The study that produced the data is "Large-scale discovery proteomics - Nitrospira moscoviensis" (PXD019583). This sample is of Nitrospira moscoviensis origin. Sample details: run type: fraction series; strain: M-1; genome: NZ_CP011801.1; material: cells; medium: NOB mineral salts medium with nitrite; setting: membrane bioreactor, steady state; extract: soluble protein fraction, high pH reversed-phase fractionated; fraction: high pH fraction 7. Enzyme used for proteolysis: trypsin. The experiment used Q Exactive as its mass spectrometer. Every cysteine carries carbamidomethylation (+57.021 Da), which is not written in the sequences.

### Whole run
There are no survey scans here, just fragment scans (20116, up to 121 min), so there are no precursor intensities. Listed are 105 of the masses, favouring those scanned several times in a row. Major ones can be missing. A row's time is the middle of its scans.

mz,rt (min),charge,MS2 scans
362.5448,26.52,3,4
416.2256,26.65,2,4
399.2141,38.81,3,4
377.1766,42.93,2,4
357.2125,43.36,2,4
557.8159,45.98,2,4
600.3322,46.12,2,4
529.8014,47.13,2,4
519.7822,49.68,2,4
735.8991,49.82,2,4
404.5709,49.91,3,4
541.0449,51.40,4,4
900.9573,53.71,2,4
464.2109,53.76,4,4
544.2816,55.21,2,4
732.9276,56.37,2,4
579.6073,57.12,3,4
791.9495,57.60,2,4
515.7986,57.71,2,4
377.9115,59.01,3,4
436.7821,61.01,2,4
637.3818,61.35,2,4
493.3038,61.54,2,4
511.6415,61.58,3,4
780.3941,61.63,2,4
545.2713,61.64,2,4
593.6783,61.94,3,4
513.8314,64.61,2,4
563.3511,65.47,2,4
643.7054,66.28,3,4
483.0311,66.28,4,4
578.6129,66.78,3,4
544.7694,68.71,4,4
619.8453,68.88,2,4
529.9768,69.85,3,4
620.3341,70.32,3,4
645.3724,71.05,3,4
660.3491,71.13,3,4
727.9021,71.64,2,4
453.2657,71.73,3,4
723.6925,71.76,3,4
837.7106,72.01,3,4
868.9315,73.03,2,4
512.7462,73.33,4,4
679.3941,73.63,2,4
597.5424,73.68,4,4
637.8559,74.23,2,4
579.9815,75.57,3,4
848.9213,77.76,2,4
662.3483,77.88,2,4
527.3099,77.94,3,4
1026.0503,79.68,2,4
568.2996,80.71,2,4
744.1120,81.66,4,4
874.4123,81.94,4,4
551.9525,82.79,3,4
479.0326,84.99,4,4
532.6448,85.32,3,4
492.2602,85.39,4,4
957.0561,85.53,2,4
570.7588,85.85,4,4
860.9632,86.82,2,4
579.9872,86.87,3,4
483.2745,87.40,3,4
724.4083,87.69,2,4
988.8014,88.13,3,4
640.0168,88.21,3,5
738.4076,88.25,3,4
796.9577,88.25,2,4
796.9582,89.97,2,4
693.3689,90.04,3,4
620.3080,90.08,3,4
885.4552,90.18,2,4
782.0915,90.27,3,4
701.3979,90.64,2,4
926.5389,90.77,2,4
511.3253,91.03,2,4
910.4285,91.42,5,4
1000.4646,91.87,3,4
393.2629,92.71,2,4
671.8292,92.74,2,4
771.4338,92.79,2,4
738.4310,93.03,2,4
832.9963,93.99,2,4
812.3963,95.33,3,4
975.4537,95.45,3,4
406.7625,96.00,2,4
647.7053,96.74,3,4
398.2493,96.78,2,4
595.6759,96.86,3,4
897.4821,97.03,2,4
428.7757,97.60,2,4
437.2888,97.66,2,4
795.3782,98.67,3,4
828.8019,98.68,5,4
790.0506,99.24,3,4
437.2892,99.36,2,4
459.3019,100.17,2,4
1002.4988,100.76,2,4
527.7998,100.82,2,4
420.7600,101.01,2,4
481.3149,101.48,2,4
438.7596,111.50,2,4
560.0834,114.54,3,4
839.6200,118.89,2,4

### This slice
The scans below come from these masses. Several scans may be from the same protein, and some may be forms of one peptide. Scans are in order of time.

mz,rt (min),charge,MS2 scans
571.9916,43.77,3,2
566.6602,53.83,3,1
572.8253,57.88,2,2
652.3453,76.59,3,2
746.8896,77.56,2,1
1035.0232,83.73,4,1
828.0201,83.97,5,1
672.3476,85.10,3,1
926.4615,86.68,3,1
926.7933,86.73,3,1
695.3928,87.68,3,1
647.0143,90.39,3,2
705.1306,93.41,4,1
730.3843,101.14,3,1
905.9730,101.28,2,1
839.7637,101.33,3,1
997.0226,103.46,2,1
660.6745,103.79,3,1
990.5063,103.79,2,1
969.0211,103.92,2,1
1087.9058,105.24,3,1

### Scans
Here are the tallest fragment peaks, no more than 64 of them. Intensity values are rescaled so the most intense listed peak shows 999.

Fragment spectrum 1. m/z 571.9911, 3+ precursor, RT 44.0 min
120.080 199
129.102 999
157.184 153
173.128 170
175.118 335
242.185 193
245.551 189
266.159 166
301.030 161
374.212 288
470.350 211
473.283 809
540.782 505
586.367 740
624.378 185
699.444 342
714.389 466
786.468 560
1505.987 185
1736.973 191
Peptide call: LKPGM[+15.9949]TANVSIIVAQR
Conf.: 0.90
What each peak is:
120.080 199 ?
129.102 999 ?
157.184 153 ?
173.128 170 ?
175.118 335 y1
242.185 193 b2
245.551 189 ?
266.159 166 ?
301.030 161 ?
374.212 288 y3
470.350 211 ?
473.283 809 y4
540.782 505 ?
586.367 740 y5
624.378 185 ?
699.444 342 y6
714.389 466 ?
786.468 560 y7
1505.987 185 ?
1736.973 191 ?

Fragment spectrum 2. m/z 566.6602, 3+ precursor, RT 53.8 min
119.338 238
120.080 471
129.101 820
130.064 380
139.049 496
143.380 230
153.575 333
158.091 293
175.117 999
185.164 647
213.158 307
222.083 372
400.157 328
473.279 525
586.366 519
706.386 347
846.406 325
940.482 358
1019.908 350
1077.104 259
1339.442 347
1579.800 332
Compared with scan 1, the neutral mass is about 15.99 Da lighter. Shared peaks include scan 1's y1, y4 and y5.
Peptide call: LKPGMTANVSIIVAQR
Conf.: 0.60
Other possibilities: something unlisted (0.40)
What each peak is:
119.338 238 ?
120.080 471 ?
129.101 820 ?
130.064 380 ?
139.049 496 ?
143.380 230 ?
153.575 333 ?
158.091 293 y1-NH3
175.117 999 y1
185.164 647 ?
213.158 307 ?
222.083 372 ?
400.157 328 ?
473.279 525 y4
586.366 519 y5
706.386 347 ?
846.406 325 ?
940.482 358 ?
1019.908 350 ?
1077.104 259 ?
1339.442 347 ?
1579.800 332 ?

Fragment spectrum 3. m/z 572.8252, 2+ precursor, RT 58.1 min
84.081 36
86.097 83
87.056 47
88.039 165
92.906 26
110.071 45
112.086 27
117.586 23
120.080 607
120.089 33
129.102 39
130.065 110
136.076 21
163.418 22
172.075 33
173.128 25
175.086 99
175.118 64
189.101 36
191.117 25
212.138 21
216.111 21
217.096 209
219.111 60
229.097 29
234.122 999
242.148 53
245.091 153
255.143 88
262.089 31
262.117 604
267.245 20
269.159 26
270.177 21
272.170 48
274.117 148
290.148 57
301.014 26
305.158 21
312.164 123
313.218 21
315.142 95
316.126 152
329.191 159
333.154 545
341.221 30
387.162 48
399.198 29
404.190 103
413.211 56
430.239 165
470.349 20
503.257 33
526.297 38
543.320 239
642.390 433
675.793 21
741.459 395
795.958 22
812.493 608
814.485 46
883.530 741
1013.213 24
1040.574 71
Peptide call: NFAAVVLTGPR
Conf.: 0.99
What each peak is:
84.081 36 ?
86.097 83 imm. L/I
87.056 47 a1
88.039 165 ?
92.906 26 ?
110.071 45 ?
112.086 27 imm. R-NH3
117.586 23 ?
120.080 607 imm. F
120.089 33 ?
129.102 39 ?
130.065 110 ?
136.076 21 ?
163.418 22 ?
172.075 33 ?
173.128 25 ?
175.086 99 ?
175.118 64 y1
189.101 36 ?
191.117 25 int. FA-CO
212.138 21 ?
216.111 21 ?
217.096 209 ?
219.111 60 int. FA
229.097 29 ?
234.122 999 a2
242.148 53 int. AAV
245.091 153 b2-NH3
255.143 88 y2-NH3
262.089 31 ?
262.117 604 b2
267.245 20 ?
269.159 26 ?
270.177 21 int. AVV
272.170 48 y2
274.117 148 ?
290.148 57 int. FAA
301.014 26 ?
305.158 21 a3
312.164 123 y3-NH3
313.218 21 ?
315.142 95 b3-H2O
316.126 152 b3-NH3
329.191 159 y3
333.154 545 b3
341.221 30 ?
387.162 48 b4-NH3
399.198 29 ?
404.190 103 b4
413.211 56 y4-NH3
430.239 165 y4
470.349 20 ?
503.257 33 b5
526.297 38 y5-NH3
543.320 239 y5
642.390 433 y6
675.793 21 ?
741.459 395 y7
795.958 22 ?
812.493 608 y8
814.485 46 ?
883.530 741 y9
1013.213 24 ?
1040.574 71 ?

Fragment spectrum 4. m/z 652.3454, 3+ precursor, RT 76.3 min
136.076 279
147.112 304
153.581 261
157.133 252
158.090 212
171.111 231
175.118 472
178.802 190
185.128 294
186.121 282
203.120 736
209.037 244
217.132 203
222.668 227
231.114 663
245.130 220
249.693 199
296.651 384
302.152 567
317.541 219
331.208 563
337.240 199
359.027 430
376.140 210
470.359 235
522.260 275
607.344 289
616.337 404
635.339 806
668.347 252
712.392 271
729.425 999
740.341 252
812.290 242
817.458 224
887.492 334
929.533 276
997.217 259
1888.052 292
Peptide call: KYTEIPFM[+15.9949]SILNQNLK
Conf.: 0.90
What each peak is:
136.076 279 imm. Y
147.112 304 y1
153.581 261 ?
157.133 252 ?
158.090 212 ?
171.111 231 ?
175.118 472 ?
178.802 190 ?
185.128 294 ?
186.121 282 ?
203.120 736 ?
209.037 244 ?
217.132 203 ?
222.668 227 ?
231.114 663 ?
245.130 220 ?
249.693 199 ?
296.651 384 ?
302.152 567 ?
317.541 219 ?
331.208 563 ?
337.240 199 ?
359.027 430 ?
376.140 210 ?
470.359 235 ?
522.260 275 b4
607.344 289 a5
616.337 404 y5
635.339 806 b5
668.347 252 ?
712.392 271 y6-NH3
729.425 999 y6
740.341 252 ?
812.290 242 ?
817.458 224 ?
887.492 334 ?
929.533 276 y8
997.217 259 ?
1888.052 292 ?

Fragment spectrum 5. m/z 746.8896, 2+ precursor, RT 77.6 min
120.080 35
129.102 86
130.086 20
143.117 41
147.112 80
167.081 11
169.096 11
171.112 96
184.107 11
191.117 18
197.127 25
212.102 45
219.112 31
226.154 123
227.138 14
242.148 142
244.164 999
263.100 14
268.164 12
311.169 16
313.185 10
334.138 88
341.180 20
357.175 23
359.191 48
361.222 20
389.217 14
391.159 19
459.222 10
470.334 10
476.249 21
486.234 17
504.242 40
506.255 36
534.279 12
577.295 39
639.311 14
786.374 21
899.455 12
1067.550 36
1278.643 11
Peptide call: LTPNPALFTEFSR
Conf.: 0.90
What each peak is:
120.080 35 imm. F
129.102 86 ?
130.086 20 ?
143.117 41 ?
147.112 80 ?
167.081 11 ?
169.096 11 ?
171.112 96 ?
184.107 11 ?
191.117 18 ?
197.127 25 b2-H2O
212.102 45 ?
219.112 31 ?
226.154 123 ?
227.138 14 ?
242.148 142 ?
244.164 999 ?
263.100 14 ?
268.164 12 ?
311.169 16 ?
313.185 10 ?
334.138 88 ?
341.180 20 ?
357.175 23 ?
359.191 48 ?
361.222 20 ?
389.217 14 ?
391.159 19 ?
459.222 10 ?
470.334 10 ?
476.249 21 ?
486.234 17 ?
504.242 40 ?
506.255 36 b5-NH3
534.279 12 y9++
577.295 39 b6-NH3
639.311 14 y5
786.374 21 y6
899.455 12 y7
1067.550 36 y9
1278.643 11 y11

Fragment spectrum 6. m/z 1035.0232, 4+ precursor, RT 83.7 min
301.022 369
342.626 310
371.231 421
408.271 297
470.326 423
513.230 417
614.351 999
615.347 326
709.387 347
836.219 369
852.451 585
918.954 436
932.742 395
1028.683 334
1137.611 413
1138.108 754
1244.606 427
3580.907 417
Peptide call: LKEQGYALTAFYDSHHPAALSLASELQAQAAHTPAEVAK via the M+2 peak
Conf.: 0.55
Other possibilities: something unlisted (0.45)
What each peak is:
301.022 369 ?
342.626 310 ?
371.231 421 b3
408.271 297 ?
470.326 423 ?
513.230 417 ?
614.351 999 y6
615.347 326 ?
709.387 347 y14-NH3++
836.219 369 ?
852.451 585 y8
918.954 436 ?
932.742 395 ?
1028.683 334 ?
1137.611 413 y23++
1138.108 754 y23++ M+1
1244.606 427 ?
3580.907 417 ?

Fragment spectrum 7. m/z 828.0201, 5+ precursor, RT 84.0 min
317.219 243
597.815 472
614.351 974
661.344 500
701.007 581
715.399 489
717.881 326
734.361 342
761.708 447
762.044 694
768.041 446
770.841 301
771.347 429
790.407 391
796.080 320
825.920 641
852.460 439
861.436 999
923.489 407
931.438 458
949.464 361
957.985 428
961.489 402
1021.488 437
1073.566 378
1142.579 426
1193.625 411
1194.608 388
Peptide call: LKEQGYALTAFYDSHHPAALSLASELQAQAAHTPAEVAK via the M+1 peak
Conf.: 0.90
What each peak is:
317.219 243 y3
597.815 472 ?
614.351 974 y6
661.344 500 y13++
701.007 581 b19+++
715.399 489 y7
717.881 326 y14++
734.361 342 ?
761.708 447 ?
762.044 694 ?
768.041 446 ?
770.841 301 ?
771.347 429 ?
790.407 391 b7
796.080 320 ?
825.920 641 y16++
852.460 439 y8
861.436 999 y17++
923.489 407 y9
931.438 458 b16++
949.464 361 ?
957.985 428 ?
961.489 402 y19++
1021.488 437 ?
1073.566 378 ?
1142.579 426 ?
1193.625 411 y12
1194.608 388 ?

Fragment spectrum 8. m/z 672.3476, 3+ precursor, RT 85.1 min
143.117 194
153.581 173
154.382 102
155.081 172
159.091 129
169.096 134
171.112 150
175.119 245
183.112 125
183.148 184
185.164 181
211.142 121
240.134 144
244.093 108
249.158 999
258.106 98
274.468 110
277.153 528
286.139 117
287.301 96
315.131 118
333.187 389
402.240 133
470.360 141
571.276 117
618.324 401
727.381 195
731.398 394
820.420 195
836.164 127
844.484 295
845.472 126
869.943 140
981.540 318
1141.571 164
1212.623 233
Peptide call: LYVADAGLACHLLGIDSAR
Conf.: 0.99
What each peak is:
143.117 194 int. VA-CO
153.581 173 ?
154.382 102 ?
155.081 172 ?
159.091 129 ?
169.096 134 ?
171.112 150 int. VA
175.119 245 y1
183.112 125 ?
183.148 184 ?
185.164 181 ?
211.142 121 ?
240.134 144 ?
244.093 108 int. DAG
249.158 999 a2
258.106 98 int. ADA
274.468 110 ?
277.153 528 b2
286.139 117 int. VAD
287.301 96 ?
315.131 118 int. ADAG
333.187 389 y3
402.240 133 ?
470.360 141 ?
571.276 117 ?
618.324 401 y6
727.381 195 y14++
731.398 394 y7
820.420 195 y16++
836.164 127 ?
844.484 295 y8
845.472 126 ?
869.943 140 y17++
981.540 318 y9
1141.571 164 y10
1212.623 233 y11

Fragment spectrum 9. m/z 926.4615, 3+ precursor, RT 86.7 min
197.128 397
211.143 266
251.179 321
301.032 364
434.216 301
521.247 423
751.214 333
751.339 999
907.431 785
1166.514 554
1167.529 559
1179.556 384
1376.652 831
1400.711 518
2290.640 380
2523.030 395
Peptide call: KTGQWLLTGSQEAPLMQGVTESMAGR via the M+1 peak
Conf.: 0.60
Other possibilities: something unlisted (0.40)
What each peak is:
197.128 397 ?
211.143 266 int. PL
251.179 321 ?
301.032 364 ?
434.216 301 y4
521.247 423 y5
751.214 333 ?
751.339 999 y7
907.431 785 y9
1166.514 554 y11
1167.529 559 ?
1179.556 384 ?
1376.652 831 y13
1400.711 518 b13
2290.640 380 ?
2523.030 395 ?

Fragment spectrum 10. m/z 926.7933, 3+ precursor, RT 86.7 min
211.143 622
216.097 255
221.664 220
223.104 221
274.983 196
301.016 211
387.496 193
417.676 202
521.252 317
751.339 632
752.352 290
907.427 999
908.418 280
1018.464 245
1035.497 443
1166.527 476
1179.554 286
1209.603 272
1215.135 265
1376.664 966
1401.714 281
Peptide call: KTGQWLLTGSQEAPLMQGVTESMAGR via the M+2 peak
Conf.: 0.50
Other possibilities: something unlisted (0.50)
What each peak is:
211.143 622 int. PL
216.097 255 int. SQ
221.664 220 ?
223.104 221 ?
274.983 196 ?
301.016 211 ?
387.496 193 ?
417.676 202 ?
521.252 317 y5
751.339 632 y7
752.352 290 ?
907.427 999 y9
908.418 280 ?
1018.464 245 y10-NH3
1035.497 443 ?
1166.527 476 y11
1179.554 286 ?
1209.603 272 ?
1215.135 265 ?
1376.664 966 y13
1401.714 281 ?

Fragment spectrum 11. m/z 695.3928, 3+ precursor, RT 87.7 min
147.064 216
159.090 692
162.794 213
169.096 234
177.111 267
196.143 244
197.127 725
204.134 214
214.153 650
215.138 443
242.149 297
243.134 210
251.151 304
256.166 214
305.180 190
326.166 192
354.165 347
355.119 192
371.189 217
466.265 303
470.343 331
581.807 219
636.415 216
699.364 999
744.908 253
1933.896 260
Peptide call: QIELIPSLLHLQPPEATGK
Conf.: 0.90
What each peak is:
147.064 216 ?
159.090 692 ?
162.794 213 ?
169.096 234 ?
177.111 267 ?
196.143 244 ?
197.127 725 ?
204.134 214 y2
214.153 650 a2
215.138 443 ?
242.149 297 b2
243.134 210 ?
251.151 304 ?
256.166 214 ?
305.180 190 y3
326.166 192 ?
354.165 347 b3-NH3
355.119 192 ?
371.189 217 b3
466.265 303 b4-H2O
470.343 331 ?
581.807 219 ?
636.415 216 ?
699.364 999 y7
744.908 253 ?
1933.896 260 ?

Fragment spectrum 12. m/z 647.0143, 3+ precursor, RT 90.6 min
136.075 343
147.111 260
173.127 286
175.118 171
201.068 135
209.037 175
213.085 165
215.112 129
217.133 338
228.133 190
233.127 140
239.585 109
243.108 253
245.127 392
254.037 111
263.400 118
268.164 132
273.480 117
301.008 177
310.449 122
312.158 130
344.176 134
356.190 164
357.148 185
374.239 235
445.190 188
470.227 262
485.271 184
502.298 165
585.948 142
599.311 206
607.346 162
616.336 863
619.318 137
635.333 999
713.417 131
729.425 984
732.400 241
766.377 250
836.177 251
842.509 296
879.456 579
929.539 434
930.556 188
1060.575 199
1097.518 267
Against scan 4, this peptide measures about 15.99 Da lighter. Recurring here: scan 4's b5, y1, y5, y6 and y8.
Peptide call: KYTEIPFMSILNQNLK
Conf.: 0.99
What each peak is:
136.075 343 imm. Y
147.111 260 y1
173.127 286 ?
175.118 171 ?
201.068 135 ?
209.037 175 ?
213.085 165 ?
215.112 129 int. NQ-CO
217.133 338 int. PF-CO
228.133 190 int. LN
233.127 140 ?
239.585 109 ?
243.108 253 int. NQ
245.127 392 int. PF
254.037 111 ?
263.400 118 ?
268.164 132 ?
273.480 117 ?
301.008 177 ?
310.449 122 ?
312.158 130 ?
344.176 134 ?
356.190 164 int. LNQ
357.148 185 int. NQN
374.239 235 y3
445.190 188 ?
470.227 262 ?
485.271 184 y4-NH3
502.298 165 y4
585.948 142 ?
599.311 206 y5-NH3
607.346 162 a5
616.336 863 y5
619.318 137 ?
635.333 999 b5
713.417 131 ?
729.425 984 y6
732.400 241 b6
766.377 250 ?
836.177 251 ?
842.509 296 y7
879.456 579 b7
929.539 434 y8
930.556 188 ?
1060.575 199 y9
1097.518 267 b9

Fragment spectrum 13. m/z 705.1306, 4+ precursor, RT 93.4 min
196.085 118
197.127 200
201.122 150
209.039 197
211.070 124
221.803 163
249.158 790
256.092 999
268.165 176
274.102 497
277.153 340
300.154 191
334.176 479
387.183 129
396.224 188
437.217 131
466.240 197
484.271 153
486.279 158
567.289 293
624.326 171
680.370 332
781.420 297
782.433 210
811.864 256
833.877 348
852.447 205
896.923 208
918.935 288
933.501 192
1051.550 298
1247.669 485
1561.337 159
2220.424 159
Peptide call: DSAIALDLAAHAGLHLPVAQATLTQYR via the M+1 peak
Conf.: 0.90
What each peak is:
196.085 118 ?
197.127 200 int. PV
201.122 150 ?
209.039 197 ?
211.070 124 ?
221.803 163 ?
249.158 790 ?
256.092 999 b3-H2O
268.165 176 int. PVA
274.102 497 b3
277.153 340 ?
300.154 191 int. ALD
334.176 479 ?
387.183 129 b4
396.224 188 int. PVAQ
437.217 131 ?
466.240 197 y3
484.271 153 ?
486.279 158 ?
567.289 293 y4
624.326 171 ?
680.370 332 y5
781.420 297 y6
782.433 210 ?
811.864 256 ?
833.877 348 ?
852.447 205 y7
896.923 208 ?
918.935 288 ?
933.501 192 ?
1051.550 298 y9
1247.669 485 y11
1561.337 159 ?
2220.424 159 ?

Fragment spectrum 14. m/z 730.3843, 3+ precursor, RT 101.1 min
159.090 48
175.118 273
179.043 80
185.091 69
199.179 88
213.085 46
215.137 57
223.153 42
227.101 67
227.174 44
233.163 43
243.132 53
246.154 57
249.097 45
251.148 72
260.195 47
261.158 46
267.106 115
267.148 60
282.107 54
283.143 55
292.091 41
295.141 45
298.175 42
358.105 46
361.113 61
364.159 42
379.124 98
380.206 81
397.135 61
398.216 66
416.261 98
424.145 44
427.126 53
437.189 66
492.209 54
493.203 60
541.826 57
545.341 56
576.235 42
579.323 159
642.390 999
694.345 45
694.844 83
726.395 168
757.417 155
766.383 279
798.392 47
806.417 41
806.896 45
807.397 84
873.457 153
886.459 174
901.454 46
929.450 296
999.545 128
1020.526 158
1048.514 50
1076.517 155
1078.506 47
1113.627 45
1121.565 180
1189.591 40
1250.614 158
Peptide call: HLFPEAAYFLLEDPSIVAR via the M+1 peak
Conf.: 0.99
What each peak is:
159.090 48 ?
175.118 273 y1
179.043 80 ?
185.091 69 int. PS
199.179 88 int. LL-CO
213.085 46 int. DP
215.137 57 int. LE-CO
223.153 42 a2
227.101 67 int. PE
227.174 44 int. LL
233.163 43 int. LF-CO
243.132 53 int. LE
246.154 57 y2
249.097 45 ?
251.148 72 b2
260.195 47 ?
261.158 46 int. LF
267.106 115 ?
267.148 60 ?
282.107 54 ?
283.143 55 ?
292.091 41 ?
295.141 45 ?
298.175 42 int. PSI
358.105 46 ?
361.113 61 ?
364.159 42 ?
379.124 98 ?
380.206 81 b3-H2O
397.135 61 ?
398.216 66 b3
416.261 98 ?
424.145 44 ?
427.126 53 ?
437.189 66 ?
492.209 54 ?
493.203 60 ?
541.826 57 ?
545.341 56 y5
576.235 42 ?
579.323 159 ?
642.390 999 y6
694.345 45 ?
694.844 83 ?
726.395 168 ?
757.417 155 y7
766.383 279 b7
798.392 47 ?
806.417 41 ?
806.896 45 ?
807.397 84 ?
873.457 153 ?
886.459 174 y8
901.454 46 a8
929.450 296 b8
999.545 128 y9
1020.526 158 ?
1048.514 50 a9
1076.517 155 b9
1078.506 47 ?
1113.627 45 ?
1121.565 180 ?
1189.591 40 b10
1250.614 158 ?

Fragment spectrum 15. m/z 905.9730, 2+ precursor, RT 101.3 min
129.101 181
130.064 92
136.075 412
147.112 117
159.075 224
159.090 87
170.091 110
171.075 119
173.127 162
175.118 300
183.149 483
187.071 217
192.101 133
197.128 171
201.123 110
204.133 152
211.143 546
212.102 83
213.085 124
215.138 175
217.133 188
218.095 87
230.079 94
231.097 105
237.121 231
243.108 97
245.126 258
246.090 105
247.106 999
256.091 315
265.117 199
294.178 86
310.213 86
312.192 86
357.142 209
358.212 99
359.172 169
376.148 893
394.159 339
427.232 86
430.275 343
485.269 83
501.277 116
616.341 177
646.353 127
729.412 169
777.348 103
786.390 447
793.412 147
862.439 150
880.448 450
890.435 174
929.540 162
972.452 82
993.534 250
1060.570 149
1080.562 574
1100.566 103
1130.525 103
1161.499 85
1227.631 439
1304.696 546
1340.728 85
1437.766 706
Against scan 12, this peptide measures about 128.09 Da lighter. The peaks in common include that scan's y1, y5, y6, y8 and y9.
Peptide call: YTEIPFMSILNQNLK
Conf.: 0.99
What each peak is:
129.101 181 y1-H2O
130.064 92 ?
136.075 412 imm. Y
147.112 117 y1
159.075 224 ?
159.090 87 ?
170.091 110 ?
171.075 119 ?
173.127 162 ?
175.118 300 ?
183.149 483 ?
187.071 217 ?
192.101 133 ?
197.128 171 ?
201.123 110 ?
204.133 152 ?
211.143 546 ?
212.102 83 ?
213.085 124 ?
215.138 175 ?
217.133 188 ?
218.095 87 ?
230.079 94 ?
231.097 105 ?
237.121 231 a2
243.108 97 ?
245.126 258 ?
246.090 105 ?
247.106 999 b2-H2O
256.091 315 ?
265.117 199 b2
294.178 86 ?
310.213 86 ?
312.192 86 ?
357.142 209 ?
358.212 99 int. IPF
359.172 169 ?
376.148 893 b3-H2O
394.159 339 b3
427.232 86 ?
430.275 343 ?
485.269 83 y4-NH3
501.277 116 ?
616.341 177 y5
646.353 127 ?
729.412 169 y6
777.348 103 ?
786.390 447 ?
793.412 147 ?
862.439 150 ?
880.448 450 ?
890.435 174 ?
929.540 162 y8
972.452 82 ?
993.534 250 ?
1060.570 149 y9
1080.562 574 ?
1100.566 103 ?
1130.525 103 ?
1161.499 85 ?
1227.631 439 ?
1304.696 546 y11
1340.728 85 ?
1437.766 706 ?

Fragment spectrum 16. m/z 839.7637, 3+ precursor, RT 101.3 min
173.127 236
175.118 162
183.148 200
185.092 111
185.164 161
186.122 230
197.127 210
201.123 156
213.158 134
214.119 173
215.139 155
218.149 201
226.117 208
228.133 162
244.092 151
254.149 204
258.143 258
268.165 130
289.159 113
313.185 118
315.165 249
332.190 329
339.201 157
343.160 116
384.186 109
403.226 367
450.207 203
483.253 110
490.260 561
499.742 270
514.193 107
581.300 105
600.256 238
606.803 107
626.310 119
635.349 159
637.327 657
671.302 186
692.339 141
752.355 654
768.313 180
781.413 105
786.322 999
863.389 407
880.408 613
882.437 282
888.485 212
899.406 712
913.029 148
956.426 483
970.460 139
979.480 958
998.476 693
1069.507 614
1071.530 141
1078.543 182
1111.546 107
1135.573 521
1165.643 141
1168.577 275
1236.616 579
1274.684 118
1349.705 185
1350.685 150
Peptide call: VAPAGSATDADIVITGVVQDFSANAK
Conf.: 0.98
What each peak is:
173.127 236 ?
175.118 162 ?
183.148 200 ?
185.092 111 ?
185.164 161 int. IV-CO
186.122 230 ?
197.127 210 int. IT-H2O
201.123 156 y2-NH3
213.158 134 int. IV
214.119 173 ?
215.139 155 int. IT
218.149 201 y2
226.117 208 int. PAG
228.133 162 int. VQ
244.092 151 int. QD
254.149 204 ?
258.143 258 int. TGV
268.165 130 b3
289.159 113 ?
313.185 118 ?
315.165 249 y3-NH3
332.190 329 y3
339.201 157 b4
343.160 116 int. VQD
384.186 109 int. PAGSA
403.226 367 y4
450.207 203 ?
483.253 110 b6
490.260 561 y5
499.742 270 ?
514.193 107 ?
581.300 105 ?
600.256 238 ?
606.803 107 ?
626.310 119 ?
635.349 159 ?
637.327 657 y6
671.302 186 ?
692.339 141 ?
752.355 654 y7
768.313 180 ?
781.413 105 ?
786.322 999 ?
863.389 407 y8-NH3
880.408 613 y8
882.437 282 ?
888.485 212 ?
899.406 712 ?
913.029 148 ?
956.426 483 b11
970.460 139 ?
979.480 958 y9
998.476 693 ?
1069.507 614 b12
1071.530 141 ?
1078.543 182 y10
1111.546 107 ?
1135.573 521 y11
1165.643 141 ?
1168.577 275 b13
1236.616 579 y12
1274.684 118 ?
1349.705 185 y13
1350.685 150 ?

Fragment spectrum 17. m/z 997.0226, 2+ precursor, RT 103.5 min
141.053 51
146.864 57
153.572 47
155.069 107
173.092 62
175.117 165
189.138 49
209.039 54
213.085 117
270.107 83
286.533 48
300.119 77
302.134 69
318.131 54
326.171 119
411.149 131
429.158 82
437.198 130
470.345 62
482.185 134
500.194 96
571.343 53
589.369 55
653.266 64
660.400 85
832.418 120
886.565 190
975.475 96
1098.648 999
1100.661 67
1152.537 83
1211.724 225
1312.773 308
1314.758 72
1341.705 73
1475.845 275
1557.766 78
Peptide call: ETDTAYTLPDIIALSLTR
Conf.: 0.90
What each peak is:
141.053 51 ?
146.864 57 ?
153.572 47 ?
155.069 107 ?
173.092 62 int. TA
175.117 165 y1
189.138 49 ?
209.039 54 ?
213.085 117 b2-H2O
270.107 83 ?
286.533 48 ?
300.119 77 ?
302.134 69 ?
318.131 54 a3
326.171 119 int. LPD
411.149 131 ?
429.158 82 b4-H2O
437.198 130 int. TAYT
470.345 62 ?
482.185 134 ?
500.194 96 b5-H2O
571.343 53 y5-H2O
589.369 55 y5
653.266 64 ?
660.400 85 y6
832.418 120 ?
886.565 190 y8
975.475 96 ?
1098.648 999 y10
1100.661 67 ?
1152.537 83 ?
1211.724 225 y11
1312.773 308 y12
1314.758 72 ?
1341.705 73 ?
1475.845 275 y13
1557.766 78 ?

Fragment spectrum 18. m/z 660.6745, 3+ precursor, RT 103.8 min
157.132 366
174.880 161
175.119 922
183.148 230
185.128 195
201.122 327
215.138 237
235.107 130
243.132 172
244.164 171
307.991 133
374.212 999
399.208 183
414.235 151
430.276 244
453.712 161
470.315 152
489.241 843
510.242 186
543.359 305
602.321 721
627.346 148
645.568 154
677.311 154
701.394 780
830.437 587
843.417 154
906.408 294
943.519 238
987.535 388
Peptide call: FSFQQGAASLLEVLDAQR
Conf.: 0.99
What each peak is:
157.132 366 ?
174.880 161 ?
175.119 922 y1
183.148 230 ?
185.128 195 ?
201.122 327 int. SL
215.138 237 int. LE-CO
235.107 130 b2
243.132 172 int. LE
244.164 171 ?
307.991 133 ?
374.212 999 y3
399.208 183 ?
414.235 151 ?
430.276 244 ?
453.712 161 ?
470.315 152 ?
489.241 843 y4
510.242 186 ?
543.359 305 ?
602.321 721 y5
627.346 148 ?
645.568 154 ?
677.311 154 b6-H2O
701.394 780 y6
830.437 587 y7
843.417 154 ?
906.408 294 b9-H2O
943.519 238 y8
987.535 388 ?

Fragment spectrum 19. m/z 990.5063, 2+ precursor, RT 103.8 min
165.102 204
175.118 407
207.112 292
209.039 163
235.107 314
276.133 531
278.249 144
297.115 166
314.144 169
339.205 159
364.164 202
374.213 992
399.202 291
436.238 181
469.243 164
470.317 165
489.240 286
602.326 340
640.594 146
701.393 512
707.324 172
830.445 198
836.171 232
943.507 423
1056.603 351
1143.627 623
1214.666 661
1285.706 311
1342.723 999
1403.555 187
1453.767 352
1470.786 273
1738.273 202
Same neutral mass as scan 18, at another charge and at about the same time. The peaks in common include that scan's b2, y1, y3, y4, y5, y6, y7 and y8.
Peptide call: FSFQQGAASLLEVLDAQR
Conf.: 0.99
What each peak is:
165.102 204 ?
175.118 407 y1
207.112 292 a2
209.039 163 ?
235.107 314 b2
276.133 531 int. FQ
278.249 144 ?
297.115 166 ?
314.144 169 int. QQG
339.205 159 ?
364.164 202 b3-H2O
374.213 992 y3
399.202 291 ?
436.238 181 ?
469.243 164 ?
470.317 165 ?
489.240 286 y4
602.326 340 y5
640.594 146 ?
701.393 512 y6
707.324 172 ?
830.445 198 y7
836.171 232 ?
943.507 423 y8
1056.603 351 y9
1143.627 623 y10
1214.666 661 y11
1285.706 311 y12
1342.723 999 y13
1403.555 187 ?
1453.767 352 y14-NH3
1470.786 273 y14
1738.273 202 ?

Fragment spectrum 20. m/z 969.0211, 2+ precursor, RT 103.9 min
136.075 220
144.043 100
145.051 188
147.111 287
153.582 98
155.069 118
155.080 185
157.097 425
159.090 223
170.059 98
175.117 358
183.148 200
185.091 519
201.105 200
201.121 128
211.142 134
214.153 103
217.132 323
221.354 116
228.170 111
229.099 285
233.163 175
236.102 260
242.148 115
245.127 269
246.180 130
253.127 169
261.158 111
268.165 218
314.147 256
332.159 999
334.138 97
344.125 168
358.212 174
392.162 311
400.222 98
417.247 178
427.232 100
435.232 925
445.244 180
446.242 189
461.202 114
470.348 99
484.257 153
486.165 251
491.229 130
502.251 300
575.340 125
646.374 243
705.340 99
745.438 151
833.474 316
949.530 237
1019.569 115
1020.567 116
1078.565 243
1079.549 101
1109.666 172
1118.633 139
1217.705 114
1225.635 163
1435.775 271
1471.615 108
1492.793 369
Peptide call: SPFLGPLFEGFVASEIVK
Conf.: 0.99
What each peak is:
136.075 220 ?
144.043 100 ?
145.051 188 ?
147.111 287 y1
153.582 98 ?
155.069 118 ?
155.080 185 ?
157.097 425 a2
159.090 223 ?
170.059 98 ?
175.117 358 ?
183.148 200 ?
185.091 519 b2
201.105 200 ?
201.121 128 ?
211.142 134 ?
214.153 103 ?
217.132 323 ?
221.354 116 ?
228.170 111 y2-H2O
229.099 285 ?
233.163 175 ?
236.102 260 ?
242.148 115 ?
245.127 269 ?
246.180 130 y2
253.127 169 ?
261.158 111 ?
268.165 218 int. LGP
314.147 256 b3-H2O
332.159 999 b3
334.138 97 int. FEG
344.125 168 ?
358.212 174 int. PFL
392.162 311 ?
400.222 98 ?
417.247 178 a4
427.232 100 b4-H2O
435.232 925 ?
445.244 180 b4
446.242 189 ?
461.202 114 ?
470.348 99 ?
484.257 153 b5-H2O
486.165 251 ?
491.229 130 ?
502.251 300 ?
575.340 125 y5
646.374 243 y6
705.340 99 ?
745.438 151 y7
833.474 316 ?
949.530 237 y9
1019.569 115 ?
1020.567 116 ?
1078.565 243 y10
1079.549 101 ?
1109.666 172 ?
1118.633 139 ?
1217.705 114 ?
1225.635 163 y11
1435.775 271 y13
1471.615 108 ?
1492.793 369 y14
Looks chimeric with: IDPMYVVVSVPESFLLK, 2+, precursor 968.52. Ions: y7 833.47, y9 1019.57, y10 1118.63, y11 1217.71

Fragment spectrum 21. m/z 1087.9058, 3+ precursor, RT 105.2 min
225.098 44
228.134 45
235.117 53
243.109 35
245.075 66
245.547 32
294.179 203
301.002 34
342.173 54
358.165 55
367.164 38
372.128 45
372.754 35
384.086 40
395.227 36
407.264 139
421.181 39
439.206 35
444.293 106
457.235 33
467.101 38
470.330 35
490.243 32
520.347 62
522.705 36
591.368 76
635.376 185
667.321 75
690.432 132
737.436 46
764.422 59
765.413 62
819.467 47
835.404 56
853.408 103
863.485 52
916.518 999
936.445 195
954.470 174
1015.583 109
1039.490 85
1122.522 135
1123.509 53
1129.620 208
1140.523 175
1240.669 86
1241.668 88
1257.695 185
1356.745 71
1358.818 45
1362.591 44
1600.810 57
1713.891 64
Peptide call: ADPHGFLDSVTPPVILDEVQNVPEVFGLVR via the M+2 peak
Conf.: 0.90
What each peak is:
225.098 44 ?
228.134 45 int. VQ
235.117 53 int. PH
243.109 35 int. QN
245.075 66 int. DE
245.547 32 ?
294.179 203 int. PPV
301.002 34 ?
342.173 54 int. VQN
358.165 55 ?
367.164 38 ?
372.128 45 ?
372.754 35 ?
384.086 40 ?
395.227 36 int. VTPP
407.264 139 int. PPVI
421.181 39 b4
439.206 35 int. PHGF
444.293 106 y4
457.235 33 ?
467.101 38 ?
470.330 35 ?
490.243 32 ?
520.347 62 int. PPVIL
522.705 36 ?
591.368 76 y5
635.376 185 int. PPVILD
667.321 75 ?
690.432 132 y6
737.436 46 ?
764.422 59 ?
765.413 62 ?
819.467 47 y7
835.404 56 ?
853.408 103 ?
863.485 52 ?
916.518 999 y8
936.445 195 ?
954.470 174 ?
1015.583 109 y9
1039.490 85 b10
1122.522 135 b11-H2O
1123.509 53 ?
1129.620 208 y10
1140.523 175 b11
1240.669 86 y11-NH3
1241.668 88 y11-NH3 M+1
1257.695 185 y11
1356.745 71 y12
1358.818 45 ?
1362.591 44 ?
1600.810 57 y14
1713.891 64 y15

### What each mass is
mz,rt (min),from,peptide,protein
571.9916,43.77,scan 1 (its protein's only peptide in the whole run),LKPGM[+15.9949]TANVSIIVAQR,macA (rests on one peptide)
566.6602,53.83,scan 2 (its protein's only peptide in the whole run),LKPGMTANVSIIVAQR (uncertain),"macA, if the peptide is right (rests on one peptide)"
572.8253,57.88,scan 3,NFAAVVLTGPR,ATPase (AAA+ superfamily) (A0A0K2GH46)
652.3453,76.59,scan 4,KYTEIPFM[+15.9949]SILNQNLK,pyrH
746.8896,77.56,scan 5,LTPNPALFTEFSR,Putative Radical SAM protein (A0A0K2G7C2)
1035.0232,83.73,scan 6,LKEQGYALTAFYDSHHPAALSLASELQAQAAHTPAEVAK via the M+2 peak (uncertain),"Putative 3-hydroxyisobutyrate dehydrogenase (A0A0K2GCR0), if the peptide is right"
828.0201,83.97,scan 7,LKEQGYALTAFYDSHHPAALSLASELQAQAAHTPAEVAK via the M+1 peak,Putative 3-hydroxyisobutyrate dehydrogenase (A0A0K2GCR0)
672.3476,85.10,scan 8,LYVADAGLACHLLGIDSAR,ATPase (AAA+ superfamily) (A0A0K2GH46)
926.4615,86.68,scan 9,KTGQWLLTGSQEAPLMQGVTESMAGR via the M+1 peak (uncertain),"ATPase (AAA+ superfamily) (A0A0K2GH46), if the peptide is right"
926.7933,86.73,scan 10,KTGQWLLTGSQEAPLMQGVTESMAGR via the M+2 peak (uncertain),"ATPase (AAA+ superfamily) (A0A0K2GH46), if the peptide is right"
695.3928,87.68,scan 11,QIELIPSLLHLQPPEATGK,Putative Radical SAM protein (A0A0K2G7C2)
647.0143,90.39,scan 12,KYTEIPFMSILNQNLK,pyrH
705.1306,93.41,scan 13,DSAIALDLAAHAGLHLPVAQATLTQYR via the M+1 peak,Putative 3-hydroxyisobutyrate dehydrogenase (A0A0K2GCR0)
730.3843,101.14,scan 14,HLFPEAAYFLLEDPSIVAR via the M+1 peak,ATPase (AAA+ superfamily) (A0A0K2GH46)
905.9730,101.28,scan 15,YTEIPFMSILNQNLK,pyrH
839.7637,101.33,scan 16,VAPAGSATDADIVITGVVQDFSANAK,Lipoprotein (A0A0K2G7W4)
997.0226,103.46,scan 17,ETDTAYTLPDIIALSLTR,"Putative Heavy metal efflux system, outer membrane lipoprotein (A0A0K2GEK0)"
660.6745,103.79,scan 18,FSFQQGAASLLEVLDAQR,"Putative Heavy metal efflux system, outer membrane lipoprotein (A0A0K2GEK0)"
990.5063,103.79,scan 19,FSFQQGAASLLEVLDAQR,"Putative Heavy metal efflux system, outer membrane lipoprotein (A0A0K2GEK0)"
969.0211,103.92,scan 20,SPFLGPLFEGFVASEIVK,ATPase (AAA+ superfamily) (A0A0K2GH46)
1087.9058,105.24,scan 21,ADPHGFLDSVTPPVILDEVQNVPEVFGLVR via the M+2 peak,ATPase (AAA+ superfamily) (A0A0K2GH46)

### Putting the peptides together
- Scans 3, 8, 14, 20 and 21: 5 peptides of ATPase (AAA+ superfamily) (NITMOv2_3901, A0A0K2GH46). These scans cover residues 18-28, 38-56, 59-88, 248-266 and 271-288 of its 390 residues. Scans 9 and 10 may belong here too.
- Scans 4, 12 and 15: 2 peptides of Uridylate kinase (pyrH, A0A0K2GB29). These scans cover residues 180-195 of its 241 residues.
- Scans 5 and 11: 2 peptides of Putative Radical SAM protein (NITMOv2_0038, A0A0K2G7C2). These scans cover residues 225-237 and 425-443 of its 618 residues.
- Scans 7 and 13: 2 peptides of Putative 3-hydroxyisobutyrate dehydrogenase (NITMOv2_2331, A0A0K2GCR0). These scans cover residues 22-60 and 245-271 of its 296 residues. Scan 6 may belong here too.
- Scans 17, 18 and 19: 2 peptides of Putative Heavy metal efflux system, outer membrane lipoprotein (NITMOv2_2614, A0A0K2GEK0). These scans cover residues 27-44 and 377-394 of its 425 residues.